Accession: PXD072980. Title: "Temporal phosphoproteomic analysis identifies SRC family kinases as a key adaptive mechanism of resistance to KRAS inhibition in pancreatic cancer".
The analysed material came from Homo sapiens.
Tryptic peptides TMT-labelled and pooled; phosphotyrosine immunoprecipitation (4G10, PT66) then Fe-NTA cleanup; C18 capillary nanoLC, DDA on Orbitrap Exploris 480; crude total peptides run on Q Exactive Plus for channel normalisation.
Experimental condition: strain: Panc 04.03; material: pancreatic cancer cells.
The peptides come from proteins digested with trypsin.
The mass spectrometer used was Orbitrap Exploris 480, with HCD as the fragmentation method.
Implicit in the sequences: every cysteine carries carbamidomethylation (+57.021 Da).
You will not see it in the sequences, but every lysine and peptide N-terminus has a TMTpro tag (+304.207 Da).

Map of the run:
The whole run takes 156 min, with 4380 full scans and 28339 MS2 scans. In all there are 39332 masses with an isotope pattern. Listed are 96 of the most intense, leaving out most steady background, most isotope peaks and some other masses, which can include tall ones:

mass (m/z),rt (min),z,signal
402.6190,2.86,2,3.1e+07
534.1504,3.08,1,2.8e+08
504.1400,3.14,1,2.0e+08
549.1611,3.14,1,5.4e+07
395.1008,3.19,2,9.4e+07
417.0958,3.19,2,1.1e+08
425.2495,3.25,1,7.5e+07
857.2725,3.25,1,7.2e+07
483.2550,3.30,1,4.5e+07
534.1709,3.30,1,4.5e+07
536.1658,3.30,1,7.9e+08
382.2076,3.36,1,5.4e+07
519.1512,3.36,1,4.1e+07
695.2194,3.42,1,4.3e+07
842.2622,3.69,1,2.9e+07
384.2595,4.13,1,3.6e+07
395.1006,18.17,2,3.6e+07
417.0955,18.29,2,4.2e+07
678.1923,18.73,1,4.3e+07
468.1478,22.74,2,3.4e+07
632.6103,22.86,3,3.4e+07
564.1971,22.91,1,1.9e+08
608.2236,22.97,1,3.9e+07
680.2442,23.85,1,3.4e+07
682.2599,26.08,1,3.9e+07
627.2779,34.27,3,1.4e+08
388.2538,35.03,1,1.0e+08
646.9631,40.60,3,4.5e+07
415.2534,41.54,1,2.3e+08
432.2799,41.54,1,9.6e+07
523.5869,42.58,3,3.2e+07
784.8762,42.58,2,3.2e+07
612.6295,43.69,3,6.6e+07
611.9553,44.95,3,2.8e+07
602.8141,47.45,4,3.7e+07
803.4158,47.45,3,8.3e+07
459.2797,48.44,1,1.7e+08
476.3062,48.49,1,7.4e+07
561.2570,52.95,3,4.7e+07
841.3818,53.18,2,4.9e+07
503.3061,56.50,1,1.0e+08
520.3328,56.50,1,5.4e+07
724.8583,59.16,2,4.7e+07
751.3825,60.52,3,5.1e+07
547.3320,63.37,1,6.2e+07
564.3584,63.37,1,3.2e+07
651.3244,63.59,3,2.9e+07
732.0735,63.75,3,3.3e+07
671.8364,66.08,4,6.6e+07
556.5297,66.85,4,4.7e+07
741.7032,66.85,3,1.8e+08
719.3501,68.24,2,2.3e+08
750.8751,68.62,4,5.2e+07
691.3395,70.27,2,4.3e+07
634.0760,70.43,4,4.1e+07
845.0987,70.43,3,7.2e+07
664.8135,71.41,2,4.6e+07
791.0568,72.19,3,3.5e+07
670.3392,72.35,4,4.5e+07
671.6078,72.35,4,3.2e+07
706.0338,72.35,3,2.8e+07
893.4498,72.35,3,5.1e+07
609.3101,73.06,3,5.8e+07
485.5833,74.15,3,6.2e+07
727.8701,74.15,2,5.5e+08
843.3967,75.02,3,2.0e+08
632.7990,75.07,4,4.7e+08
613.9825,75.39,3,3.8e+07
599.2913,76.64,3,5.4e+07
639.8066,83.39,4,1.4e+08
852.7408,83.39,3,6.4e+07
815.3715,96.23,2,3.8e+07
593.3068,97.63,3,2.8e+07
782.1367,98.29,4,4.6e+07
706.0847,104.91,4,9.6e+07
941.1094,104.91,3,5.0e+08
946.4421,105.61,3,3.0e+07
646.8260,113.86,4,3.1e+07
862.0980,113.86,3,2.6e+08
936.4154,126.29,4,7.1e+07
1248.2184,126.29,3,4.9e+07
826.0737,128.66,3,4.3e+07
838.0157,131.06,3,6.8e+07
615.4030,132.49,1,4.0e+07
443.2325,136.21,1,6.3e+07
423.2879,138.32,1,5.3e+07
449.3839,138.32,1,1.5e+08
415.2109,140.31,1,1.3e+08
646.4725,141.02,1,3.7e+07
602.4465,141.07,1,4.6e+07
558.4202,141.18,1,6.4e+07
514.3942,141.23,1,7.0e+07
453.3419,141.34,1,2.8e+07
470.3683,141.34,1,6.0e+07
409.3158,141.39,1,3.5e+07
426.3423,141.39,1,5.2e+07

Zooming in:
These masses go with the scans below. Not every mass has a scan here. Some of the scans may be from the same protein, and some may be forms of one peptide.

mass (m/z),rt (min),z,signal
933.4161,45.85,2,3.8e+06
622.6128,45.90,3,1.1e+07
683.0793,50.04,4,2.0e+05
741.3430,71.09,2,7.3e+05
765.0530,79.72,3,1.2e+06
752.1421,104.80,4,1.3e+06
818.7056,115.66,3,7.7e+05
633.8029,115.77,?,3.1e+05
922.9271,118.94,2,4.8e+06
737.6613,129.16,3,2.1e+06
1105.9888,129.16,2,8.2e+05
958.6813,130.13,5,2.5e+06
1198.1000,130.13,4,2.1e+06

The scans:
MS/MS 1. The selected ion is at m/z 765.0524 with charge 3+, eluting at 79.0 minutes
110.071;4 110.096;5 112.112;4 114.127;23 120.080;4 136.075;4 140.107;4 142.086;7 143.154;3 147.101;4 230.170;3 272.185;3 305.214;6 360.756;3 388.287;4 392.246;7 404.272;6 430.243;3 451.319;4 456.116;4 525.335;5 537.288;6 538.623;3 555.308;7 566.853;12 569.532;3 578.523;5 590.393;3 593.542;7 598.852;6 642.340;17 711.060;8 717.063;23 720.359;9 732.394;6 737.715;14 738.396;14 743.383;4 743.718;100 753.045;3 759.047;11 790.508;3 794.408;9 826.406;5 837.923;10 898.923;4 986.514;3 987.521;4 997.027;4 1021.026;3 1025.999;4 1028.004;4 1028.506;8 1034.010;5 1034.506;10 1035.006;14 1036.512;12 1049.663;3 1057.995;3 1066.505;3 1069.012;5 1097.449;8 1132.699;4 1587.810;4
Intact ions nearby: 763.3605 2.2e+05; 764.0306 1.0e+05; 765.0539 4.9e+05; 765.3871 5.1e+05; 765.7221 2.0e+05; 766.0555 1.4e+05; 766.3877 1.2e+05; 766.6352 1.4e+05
Peak identities: Y immonium = 136.075, whole tag = 305.214, y3^2+ = 360.756, b1 = 392.246, y4^2+ = 404.272, y1 = 451.319, y6^2+ = 525.335, b2 = 555.308, y7-CH4SO^2+ = 566.853, y2-NH3 = 590.393, y7^2+ = 598.852, b3 = 642.340, prec-H3PO4^3+ = 732.394, prec-CH4SO^3+ = 743.718, prec-H2O^3+ = 759.047, y4-NH3 = 790.508, y10-CH4SO^2+ = 794.408, y10^2+ = 826.406, y6 = 1049.663, b6 = 1097.449, y7-CH4SO = 1132.699, y10-CH4SO = 1587.810
Assignment: SYSPY(ph)DM(ox)LESIRK, probability 0.99

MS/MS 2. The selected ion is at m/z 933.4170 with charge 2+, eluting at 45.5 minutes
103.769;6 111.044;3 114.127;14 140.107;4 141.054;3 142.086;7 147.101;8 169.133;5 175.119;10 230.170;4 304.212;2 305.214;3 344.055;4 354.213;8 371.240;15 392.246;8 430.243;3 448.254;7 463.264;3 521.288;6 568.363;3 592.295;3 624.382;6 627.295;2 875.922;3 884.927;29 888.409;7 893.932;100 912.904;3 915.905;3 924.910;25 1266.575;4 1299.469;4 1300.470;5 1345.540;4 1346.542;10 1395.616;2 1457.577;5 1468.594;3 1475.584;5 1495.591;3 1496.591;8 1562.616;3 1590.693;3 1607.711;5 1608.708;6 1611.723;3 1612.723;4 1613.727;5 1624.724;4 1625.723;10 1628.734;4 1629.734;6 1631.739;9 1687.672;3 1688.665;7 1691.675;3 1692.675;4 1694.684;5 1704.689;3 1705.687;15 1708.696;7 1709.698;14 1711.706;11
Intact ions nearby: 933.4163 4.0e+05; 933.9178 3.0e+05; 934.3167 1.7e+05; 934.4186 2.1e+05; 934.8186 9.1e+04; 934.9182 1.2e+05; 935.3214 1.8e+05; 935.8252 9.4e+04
Peak identities: y1 = 175.119, whole tag = 305.214, y3-NH3 = 354.213, y3 = 371.240, b1 = 392.246, b2 = 521.288, y6 = 624.382, prec-NH3^2+ = 924.910, b8 = 1299.469, b8 isotope = 1300.470, y11 = 1345.540, b10 = 1495.591
Assignment: SEGTY(ph)CCGPVPVR, probability 0.99

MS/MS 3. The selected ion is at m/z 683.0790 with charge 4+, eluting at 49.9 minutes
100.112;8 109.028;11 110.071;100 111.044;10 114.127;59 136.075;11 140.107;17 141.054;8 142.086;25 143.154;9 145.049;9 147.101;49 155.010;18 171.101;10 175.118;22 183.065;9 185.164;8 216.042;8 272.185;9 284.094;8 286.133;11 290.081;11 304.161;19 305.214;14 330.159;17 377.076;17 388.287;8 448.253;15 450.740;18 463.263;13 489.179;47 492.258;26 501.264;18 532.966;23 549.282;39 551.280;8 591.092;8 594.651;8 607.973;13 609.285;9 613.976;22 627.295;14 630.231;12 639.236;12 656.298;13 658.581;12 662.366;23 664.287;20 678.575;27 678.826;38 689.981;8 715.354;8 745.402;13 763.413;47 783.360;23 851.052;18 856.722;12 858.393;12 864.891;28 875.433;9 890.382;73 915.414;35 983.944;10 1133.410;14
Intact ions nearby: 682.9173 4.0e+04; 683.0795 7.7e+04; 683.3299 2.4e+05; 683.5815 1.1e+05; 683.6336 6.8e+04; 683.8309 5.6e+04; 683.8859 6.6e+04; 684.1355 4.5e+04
Peak identities: H immonium = 110.071, Y immonium = 136.075, y1 = 175.118, Y(ph) immonium = 216.042, y2 = 304.161, whole tag = 305.214, b5^2+ = 450.740, b6-H2O^2+ = 492.258, b6^2+ = 501.264, b8^3+ = 532.966, b2 = 549.282, b9^3+ = 613.976, y13^3+ = 656.298, prec-H3PO4^4+ = 658.581, b3 = 662.366, y6 = 664.287, prec-H2O^4+ = 678.575, prec-NH3^4+ = 678.826, y14^3+ = 689.981, b4-H2O = 745.402, b4 = 763.413, y10^2+ = 783.360, y11^2+ = 864.891, y8 = 890.382, y12^2+ = 915.414, y13^2+ = 983.944, y9 = 1133.410
Assignment: EDITHTYKY(ph)PEGSSEER, probability 0.98

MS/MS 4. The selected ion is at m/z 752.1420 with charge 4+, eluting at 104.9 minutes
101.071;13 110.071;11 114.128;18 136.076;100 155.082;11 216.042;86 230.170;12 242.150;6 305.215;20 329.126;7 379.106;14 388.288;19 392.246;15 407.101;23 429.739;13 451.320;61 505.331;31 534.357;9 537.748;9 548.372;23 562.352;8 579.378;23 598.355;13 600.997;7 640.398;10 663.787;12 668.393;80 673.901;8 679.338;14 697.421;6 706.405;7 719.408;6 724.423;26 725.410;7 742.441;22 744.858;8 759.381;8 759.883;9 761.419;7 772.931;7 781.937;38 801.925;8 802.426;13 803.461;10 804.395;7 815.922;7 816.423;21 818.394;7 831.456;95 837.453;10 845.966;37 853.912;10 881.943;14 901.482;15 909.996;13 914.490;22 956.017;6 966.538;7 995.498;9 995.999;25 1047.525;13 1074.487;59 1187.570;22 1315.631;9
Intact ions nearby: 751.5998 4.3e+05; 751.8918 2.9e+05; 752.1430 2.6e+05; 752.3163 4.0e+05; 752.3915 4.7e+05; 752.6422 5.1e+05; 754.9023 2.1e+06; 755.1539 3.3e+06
Peak identities: Q immonium = 101.071, Y immonium = 136.076, Y(ph) immonium = 216.042, internal IQ = 242.150, whole tag = 305.215, internal YY(ph)-CO = 379.106, b1 = 392.246, internal YY(ph) = 407.101, y1 = 451.320, b2 = 505.331, internal TK = 534.357, y2-NH3 = 562.352, y2 = 579.378, a3 = 640.398, b3 = 668.393, y6^2+ = 673.901, internal DTKG = 706.405, y7^2+ = 724.423, y3-NH3 = 725.410, y3 = 742.441, y8-H2O^2+ = 772.931, y8^2+ = 781.937, a4 = 803.461, b4 = 831.456, y9-NH3^2+ = 837.453, y9^2+ = 845.966, y10-NH3^2+ = 901.482, y10^2+ = 909.996, y5 = 914.490, y11^2+ = 966.538, b5 = 1074.487, b6 = 1187.570, b7 = 1315.631
Assignment: SLYYY(ph)IQQDTKGDYQK, probability 0.95

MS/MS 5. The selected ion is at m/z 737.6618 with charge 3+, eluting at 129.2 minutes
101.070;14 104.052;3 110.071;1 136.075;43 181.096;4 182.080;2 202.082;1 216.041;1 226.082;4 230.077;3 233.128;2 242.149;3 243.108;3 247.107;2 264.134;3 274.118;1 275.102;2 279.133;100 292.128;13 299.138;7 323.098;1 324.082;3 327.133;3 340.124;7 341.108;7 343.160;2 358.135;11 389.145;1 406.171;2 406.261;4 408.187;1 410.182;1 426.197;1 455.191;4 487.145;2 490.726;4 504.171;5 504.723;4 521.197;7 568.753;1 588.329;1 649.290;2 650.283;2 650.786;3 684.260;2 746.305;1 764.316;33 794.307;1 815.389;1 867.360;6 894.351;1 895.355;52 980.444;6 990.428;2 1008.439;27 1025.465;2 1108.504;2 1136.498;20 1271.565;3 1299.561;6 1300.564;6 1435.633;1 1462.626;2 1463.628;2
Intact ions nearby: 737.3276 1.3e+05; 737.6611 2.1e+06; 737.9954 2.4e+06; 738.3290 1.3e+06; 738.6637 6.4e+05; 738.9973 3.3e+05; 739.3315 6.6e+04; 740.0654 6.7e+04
Peak identities: Q immonium = 101.070, M immonium = 104.052, Y immonium = 136.075, y1 = 182.080, internal ND-CO = 202.082, Y(ph) immonium = 216.041, internal ND = 230.077, internal IQ = 242.149, internal QN = 243.108, internal QY-CO = 264.134, y2 = 279.133, internal QY = 292.128, internal YY-CO = 299.138, internal YY = 327.133, internal NDI = 343.160, internal QND = 358.135, internal YQN = 406.171, b1 = 406.261, internal QYY = 455.191, internal YQND = 521.197, b2 = 649.290, b3-H2O = 746.305, b3 = 764.316, a4 = 867.360, b4 = 895.355, a5 = 980.444, b5-H2O = 990.428, b5 = 1008.439, a6 = 1108.504, b6 = 1136.498, a7 = 1271.565, b7 = 1299.561, b7 isotope = 1300.564, b8 = 1462.626, b8 isotope = 1463.628
Assignment: TY(ph)DMIQYYQNDIPY, probability 0.99

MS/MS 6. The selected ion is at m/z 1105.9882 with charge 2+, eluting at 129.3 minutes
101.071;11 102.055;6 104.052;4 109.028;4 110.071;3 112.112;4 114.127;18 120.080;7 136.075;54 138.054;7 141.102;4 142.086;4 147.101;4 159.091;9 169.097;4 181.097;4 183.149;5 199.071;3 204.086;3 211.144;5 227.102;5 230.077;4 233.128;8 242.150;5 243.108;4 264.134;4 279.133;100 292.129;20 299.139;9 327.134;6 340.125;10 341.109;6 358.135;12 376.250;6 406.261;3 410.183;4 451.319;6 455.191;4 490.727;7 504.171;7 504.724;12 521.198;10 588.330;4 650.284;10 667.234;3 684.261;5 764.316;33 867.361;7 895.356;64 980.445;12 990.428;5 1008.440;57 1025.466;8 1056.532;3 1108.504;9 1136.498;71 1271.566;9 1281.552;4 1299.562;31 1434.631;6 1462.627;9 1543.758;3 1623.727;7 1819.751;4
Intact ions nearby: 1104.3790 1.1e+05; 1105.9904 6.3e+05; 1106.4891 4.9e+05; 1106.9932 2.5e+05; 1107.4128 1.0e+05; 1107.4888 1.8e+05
The same neutral mass as scan 5, at another charge and at about the same time. Recurring here: scan 5's b1, b3, b4, b5, b6, b7, b8 and y2.
Peak identities: Q immonium = 101.071, M immonium = 104.052, Y immonium = 136.075, internal IP-CO = 183.149, internal IP = 211.144, internal ND = 230.077, internal IQ = 242.150, internal QN = 243.108, internal QY-CO = 264.134, y2 = 279.133, internal QY = 292.129, internal YY-CO = 299.139, internal YY = 327.134, internal QND = 358.135, b1 = 406.261, internal QYY = 455.191, internal YQND = 521.198, b3 = 764.316, a4 = 867.361, b4 = 895.356, a5 = 980.445, b5-H2O = 990.428, b5 = 1008.440, a6 = 1108.504, b6 = 1136.498, a7 = 1271.566, b7-H2O = 1281.552, b7 = 1299.562, a8 = 1434.631, b8 = 1462.627, b11 = 1819.751
Assignment: TY(ph)DMIQYYQNDIPY, probability 0.99

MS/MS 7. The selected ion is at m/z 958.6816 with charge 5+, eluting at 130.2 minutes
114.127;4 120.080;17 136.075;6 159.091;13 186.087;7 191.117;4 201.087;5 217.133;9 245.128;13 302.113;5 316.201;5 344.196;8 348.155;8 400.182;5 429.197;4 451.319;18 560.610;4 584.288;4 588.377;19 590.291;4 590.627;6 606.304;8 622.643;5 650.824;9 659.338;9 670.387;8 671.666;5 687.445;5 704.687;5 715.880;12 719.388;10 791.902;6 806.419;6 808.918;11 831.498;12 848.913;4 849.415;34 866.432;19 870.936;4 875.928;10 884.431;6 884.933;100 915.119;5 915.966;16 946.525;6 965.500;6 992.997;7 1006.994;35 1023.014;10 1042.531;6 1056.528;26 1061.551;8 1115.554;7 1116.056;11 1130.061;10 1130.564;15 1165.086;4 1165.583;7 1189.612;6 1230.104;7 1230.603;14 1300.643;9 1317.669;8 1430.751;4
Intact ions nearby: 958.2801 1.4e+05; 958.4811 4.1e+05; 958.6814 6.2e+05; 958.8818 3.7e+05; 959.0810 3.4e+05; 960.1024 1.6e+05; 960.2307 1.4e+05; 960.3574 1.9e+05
Peak identities: F immonium = 120.080, Y immonium = 136.075, W immonium = 159.091, internal NA = 186.087, internal AE = 201.087, internal PF-CO = 217.133, internal PF = 245.128, internal DW = 302.113, internal PFV = 344.196, internal FAE = 348.155, internal VNAD = 400.182, internal DVVD = 429.197, y1 = 451.319, y2 = 588.377, b3 = 606.304, y9-NH3^2+ = 650.824, y9^2+ = 659.338, b7^2+ = 670.387, y3 = 687.445, y10^2+ = 715.880, b4 = 719.388, b8^2+ = 791.902, b5 = 806.419, y11^2+ = 808.918, y5 = 831.498, b9^2+ = 849.415, y12^2+ = 866.432, b10-H2O^2+ = 875.928, b10^2+ = 884.933, y13^2+ = 915.966, y6 = 946.525, y14^2+ = 965.500, b12^2+ = 1006.994, y15^2+ = 1023.014, b13^2+ = 1056.528, y7 = 1061.551, y17^2+ = 1115.554, y17^2+ isotope = 1116.056, b14^2+ = 1130.061, b14^2+ isotope = 1130.564, y18^2+ = 1165.086, b15^2+ = 1165.583, y8 = 1189.612, b16^2+ = 1230.104, b16^2+ isotope = 1230.603, y9-NH3 = 1300.643, y9 = 1317.669, y10 = 1430.751
Assignment: EGDLSTKY(ph)DAPFVFAEVNADVVDWIQQDDGSVHK isolated at M+2, probability 0.99

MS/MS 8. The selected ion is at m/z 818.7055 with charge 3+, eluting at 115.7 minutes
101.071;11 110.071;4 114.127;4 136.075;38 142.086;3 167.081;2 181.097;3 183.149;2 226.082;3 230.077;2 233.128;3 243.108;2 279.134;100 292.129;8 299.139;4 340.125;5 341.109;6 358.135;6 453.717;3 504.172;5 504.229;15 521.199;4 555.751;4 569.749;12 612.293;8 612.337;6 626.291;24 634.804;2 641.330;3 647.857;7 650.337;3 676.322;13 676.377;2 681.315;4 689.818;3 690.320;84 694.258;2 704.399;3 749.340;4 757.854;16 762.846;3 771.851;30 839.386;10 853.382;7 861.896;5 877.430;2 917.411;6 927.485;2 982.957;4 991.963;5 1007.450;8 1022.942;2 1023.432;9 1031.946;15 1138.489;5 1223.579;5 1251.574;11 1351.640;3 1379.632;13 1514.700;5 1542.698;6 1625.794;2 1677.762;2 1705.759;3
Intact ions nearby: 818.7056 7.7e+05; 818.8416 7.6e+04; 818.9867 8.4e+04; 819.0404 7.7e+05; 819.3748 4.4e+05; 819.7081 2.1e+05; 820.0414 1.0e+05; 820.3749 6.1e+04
Against scan 5, this peptide measures about 243.13 Da heavier. Recurring here: that scan's y2. Moved by the same mass: that scan's b3 to 1007.450 (b5 here), b4 to 1138.489 (b6 here), b5 to 1251.574 (b7 here), b6 to 1379.632 (b8 here), b7 to 1542.698 (b9 here).
Peak identities: Q immonium = 101.071, Y immonium = 136.075, internal ND = 230.077, internal QN = 243.108, y2 = 279.134, internal QY = 292.129, internal QND = 358.135, b5^2+ = 504.229, internal YQND = 521.199, b6^2+ = 569.749, b7^2+ = 626.291, b8-H2O^2+ = 681.315, b8^2+ = 690.320, y6 = 749.340, b9-H2O^2+ = 762.846, b9^2+ = 771.851, b10^2+ = 853.382, b11^2+ = 917.411, b5 = 1007.450, b13-H2O^2+ = 1022.942, b13-NH3^2+ = 1023.432, b13^2+ = 1031.946, b6 = 1138.489, a7 = 1223.579, b7 = 1251.574, a8 = 1351.640, b8 = 1379.632, a9 = 1514.700, b9 = 1542.698, a10 = 1677.762, b10 = 1705.759
Assignment: SRTY(ph)DMIQYYQNDIPY, probability 0.99

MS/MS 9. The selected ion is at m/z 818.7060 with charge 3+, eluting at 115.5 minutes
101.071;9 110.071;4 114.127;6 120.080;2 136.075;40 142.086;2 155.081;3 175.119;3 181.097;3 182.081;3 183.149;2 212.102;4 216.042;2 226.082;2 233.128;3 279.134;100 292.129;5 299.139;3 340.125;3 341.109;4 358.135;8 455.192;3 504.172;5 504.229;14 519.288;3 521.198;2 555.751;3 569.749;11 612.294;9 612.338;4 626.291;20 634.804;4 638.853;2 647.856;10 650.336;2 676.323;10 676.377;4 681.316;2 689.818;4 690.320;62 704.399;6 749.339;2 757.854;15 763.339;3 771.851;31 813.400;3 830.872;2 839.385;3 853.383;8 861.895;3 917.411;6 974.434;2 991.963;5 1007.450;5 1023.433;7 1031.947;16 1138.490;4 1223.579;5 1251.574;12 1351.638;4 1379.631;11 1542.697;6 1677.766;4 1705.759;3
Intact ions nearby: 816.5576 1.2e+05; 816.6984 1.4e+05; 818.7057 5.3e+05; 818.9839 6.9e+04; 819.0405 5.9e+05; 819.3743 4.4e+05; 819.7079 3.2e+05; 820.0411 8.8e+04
Same precursor as scan 8 and at about the same time. Recurring here: that scan's b9, b9^2+, b10, b10^2+, b11^2+, b13^2+, y2 and y6.
Peak identities: Q immonium = 101.071, Y immonium = 136.075, y1 = 182.081, Y(ph) immonium = 216.042, y2 = 279.134, internal QY = 292.129, internal QND = 358.135, internal QYY = 455.192, b5^2+ = 504.229, internal YQND = 521.198, b6^2+ = 569.749, b7^2+ = 626.291, b8-H2O^2+ = 681.316, b8^2+ = 690.320, y6 = 749.339, b9-NH3^2+ = 763.339, b9^2+ = 771.851, b10^2+ = 853.383, b11^2+ = 917.411, b12^2+ = 974.434, b5 = 1007.450, b13-NH3^2+ = 1023.433, b13^2+ = 1031.947, b6 = 1138.490, a7 = 1223.579, b7 = 1251.574, a8 = 1351.638, b8 = 1379.631, b9 = 1542.697, a10 = 1677.766, b10 = 1705.759
Assignment: SRTY(ph)DMIQYYQNDIPY, probability 0.99

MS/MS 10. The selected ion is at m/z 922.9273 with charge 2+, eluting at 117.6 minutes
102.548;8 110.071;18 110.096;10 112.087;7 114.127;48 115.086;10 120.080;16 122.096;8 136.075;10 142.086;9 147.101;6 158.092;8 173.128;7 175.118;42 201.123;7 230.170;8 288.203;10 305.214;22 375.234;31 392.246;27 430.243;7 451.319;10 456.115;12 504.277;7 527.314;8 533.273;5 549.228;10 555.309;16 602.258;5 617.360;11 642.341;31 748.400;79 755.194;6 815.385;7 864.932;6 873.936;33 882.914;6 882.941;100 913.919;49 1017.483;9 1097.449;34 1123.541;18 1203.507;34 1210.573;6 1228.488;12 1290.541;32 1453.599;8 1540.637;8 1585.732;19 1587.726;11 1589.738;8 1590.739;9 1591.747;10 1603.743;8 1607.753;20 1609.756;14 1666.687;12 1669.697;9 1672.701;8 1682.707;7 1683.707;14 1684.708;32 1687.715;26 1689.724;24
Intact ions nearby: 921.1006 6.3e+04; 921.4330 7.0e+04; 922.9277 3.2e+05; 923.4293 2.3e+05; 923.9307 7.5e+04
Compared with scan 1, the neutral mass is about 448.30 Da lighter. The peaks in common include scan 1's b1, b2, b3 and b6. Shifted by that mass, divided by the ion's charge: scan 1's y10^2+ to 602.258 (y9^2+ here).
Peak identities: R-NH3 immonium = 112.087, Y immonium = 136.075, y1-NH3 = 158.092, internal SI-CO = 173.128, y1 = 175.118, internal SI = 201.123, y2 = 288.203, whole tag = 305.214, y3 = 375.234, b1 = 392.246, internal PY(ph)D = 456.115, y4 = 504.277, a2 = 527.314, b2 = 555.309, y9^2+ = 602.258, y5 = 617.360, b3 = 642.341, y6 = 748.400, prec-H3PO4^2+ = 873.936, prec-H2O^2+ = 913.919, b6 = 1097.449, y9 = 1203.507, b7 = 1228.488, y10 = 1290.541, y11 = 1453.599
Assignment: SYSPY(ph)DMLESIR, probability 0.99

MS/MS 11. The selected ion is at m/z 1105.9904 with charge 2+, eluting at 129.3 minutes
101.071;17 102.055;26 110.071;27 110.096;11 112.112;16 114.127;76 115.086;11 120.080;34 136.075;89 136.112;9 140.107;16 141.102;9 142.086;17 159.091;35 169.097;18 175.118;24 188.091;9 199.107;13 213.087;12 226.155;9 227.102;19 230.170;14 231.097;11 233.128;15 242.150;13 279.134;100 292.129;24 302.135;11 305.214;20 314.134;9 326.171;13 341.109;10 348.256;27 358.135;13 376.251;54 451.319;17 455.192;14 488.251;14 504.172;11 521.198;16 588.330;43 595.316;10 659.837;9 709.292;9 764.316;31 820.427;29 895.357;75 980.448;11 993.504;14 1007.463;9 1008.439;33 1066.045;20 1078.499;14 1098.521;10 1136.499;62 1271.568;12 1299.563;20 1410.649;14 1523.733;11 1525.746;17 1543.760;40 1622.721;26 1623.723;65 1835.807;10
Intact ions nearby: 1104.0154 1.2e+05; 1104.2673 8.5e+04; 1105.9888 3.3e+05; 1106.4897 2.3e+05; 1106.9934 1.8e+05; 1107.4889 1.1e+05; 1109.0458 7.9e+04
Same neutral mass as scan 5, at another charge and at about the same time. Recurring here: that scan's b3, b4, b5, b6, b7 and y2.
Peak identities: Q immonium = 101.071, Y immonium = 136.075, y2 = 279.134, whole tag = 305.214, internal DIP = 326.171, internal QND = 358.135, internal QYY = 455.192, internal YQND = 521.198, b3 = 764.316, b4 = 895.357, a5 = 980.448, b5 = 1008.439, b6 = 1136.499, a7 = 1271.568, b7 = 1299.563
Assignment: TY(ph)DMIQYYQNDIPY, probability 0.90

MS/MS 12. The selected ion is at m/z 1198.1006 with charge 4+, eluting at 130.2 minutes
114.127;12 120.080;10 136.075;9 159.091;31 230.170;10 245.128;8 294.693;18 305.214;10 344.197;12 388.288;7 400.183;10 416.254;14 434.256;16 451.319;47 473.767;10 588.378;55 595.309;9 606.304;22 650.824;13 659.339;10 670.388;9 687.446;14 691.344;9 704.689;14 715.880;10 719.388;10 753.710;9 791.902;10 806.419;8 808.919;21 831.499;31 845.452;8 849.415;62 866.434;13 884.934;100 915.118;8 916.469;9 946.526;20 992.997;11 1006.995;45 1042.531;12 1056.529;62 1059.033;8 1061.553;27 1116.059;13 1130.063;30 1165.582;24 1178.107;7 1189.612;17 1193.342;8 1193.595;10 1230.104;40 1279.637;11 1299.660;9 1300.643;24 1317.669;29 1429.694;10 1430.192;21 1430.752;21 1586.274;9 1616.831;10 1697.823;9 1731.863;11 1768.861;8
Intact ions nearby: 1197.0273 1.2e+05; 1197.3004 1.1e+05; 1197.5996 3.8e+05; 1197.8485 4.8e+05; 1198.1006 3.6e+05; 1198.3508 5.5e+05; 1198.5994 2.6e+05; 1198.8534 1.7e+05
Peak identities: F immonium = 120.080, Y immonium = 136.075, W immonium = 159.091, internal PF = 245.128, y2^2+ = 294.693, whole tag = 305.214, internal PFV = 344.197, internal VNAD = 400.183, y5^2+ = 416.254, b1 = 434.256, y1 = 451.319, y6^2+ = 473.767, y2 = 588.378, y8^2+ = 595.309, b3 = 606.304, y9-NH3^2+ = 650.824, y9^2+ = 659.339, b7^2+ = 670.388, y3 = 687.446, internal PFVFAE = 691.344, y10^2+ = 715.880, b4 = 719.388, b8^2+ = 791.902, b5 = 806.419, y11^2+ = 808.919, y5 = 831.499, b9^2+ = 849.415, y12^2+ = 866.434, b10^2+ = 884.934, y6 = 946.526, b12^2+ = 1006.995, b13^2+ = 1056.529, y7 = 1061.553, b14^2+ = 1130.063, b15^2+ = 1165.582, y8 = 1189.612, prec-NH3^4+ = 1193.342, prec-NH3^4+ isotope = 1193.595, b16^2+ = 1230.104, b17^2+ = 1279.637, y9-H2O = 1299.660, y9-NH3 = 1300.643, y9 = 1317.669, b20^2+ = 1429.694, b20^2+ isotope = 1430.192, y10 = 1430.752, b23^2+ = 1586.274, y11 = 1616.831, b9 = 1697.823, y12 = 1731.863, b10 = 1768.861
Assignment: EGDLSTKY(ph)DAPFVFAEVNADVVDWIQQDDGSVHK isolated at M+2, probability 0.99

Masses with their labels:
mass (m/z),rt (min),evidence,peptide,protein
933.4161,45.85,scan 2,SEGTY(ph)CCGPVPVR,TGM2
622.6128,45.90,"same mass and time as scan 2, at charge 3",SEGTY(ph)CCGPVPVR,TGM2
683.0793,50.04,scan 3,EDITHTYKY(ph)PEGSSEER,TGM2
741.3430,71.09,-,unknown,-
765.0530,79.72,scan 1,SYSPY(ph)DM(ox)LESIRK,ANXA2 (or a close relative)
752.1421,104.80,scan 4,SLYYY(ph)IQQDTKGDYQK,ANXA2 (or a close relative)
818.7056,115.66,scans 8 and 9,SRTY(ph)DMIQYYQNDIPY,PI4KA
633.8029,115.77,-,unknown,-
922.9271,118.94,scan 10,SYSPY(ph)DMLESIR,ANXA2 (or a close relative)
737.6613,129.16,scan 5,TY(ph)DMIQYYQNDIPY,PI4KA
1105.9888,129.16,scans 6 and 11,TY(ph)DMIQYYQNDIPY,PI4KA
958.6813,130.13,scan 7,EGDLSTKY(ph)DAPFVFAEVNADVVDWIQQDDGSVHK isolated at M+2,TGM2
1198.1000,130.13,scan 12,EGDLSTKY(ph)DAPFVFAEVNADVVDWIQQDDGSVHK isolated at M+2,TGM2

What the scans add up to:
- Scans 1, 4 and 10: 3 peptides of Annexin A2 (ANXA2, P07355). These scans cover residues 234-246 and 314-329 of its 339 residues. Each could also come from a close relative.
- Scans 2, 3, 7 and 12: 3 peptides of Protein-glutamine gamma-glutamyltransferase 2 (TGM2, P21980). These scans cover residues 365-377, 381-414 and 437-453 of its 687 residues.
- Scans 5, 6, 8, 9 and 11: 2 peptides of Phosphatidylinositol 4-kinase alpha (PI4KA, P42356). These scans cover residues 2087-2102 of its 2102 residues.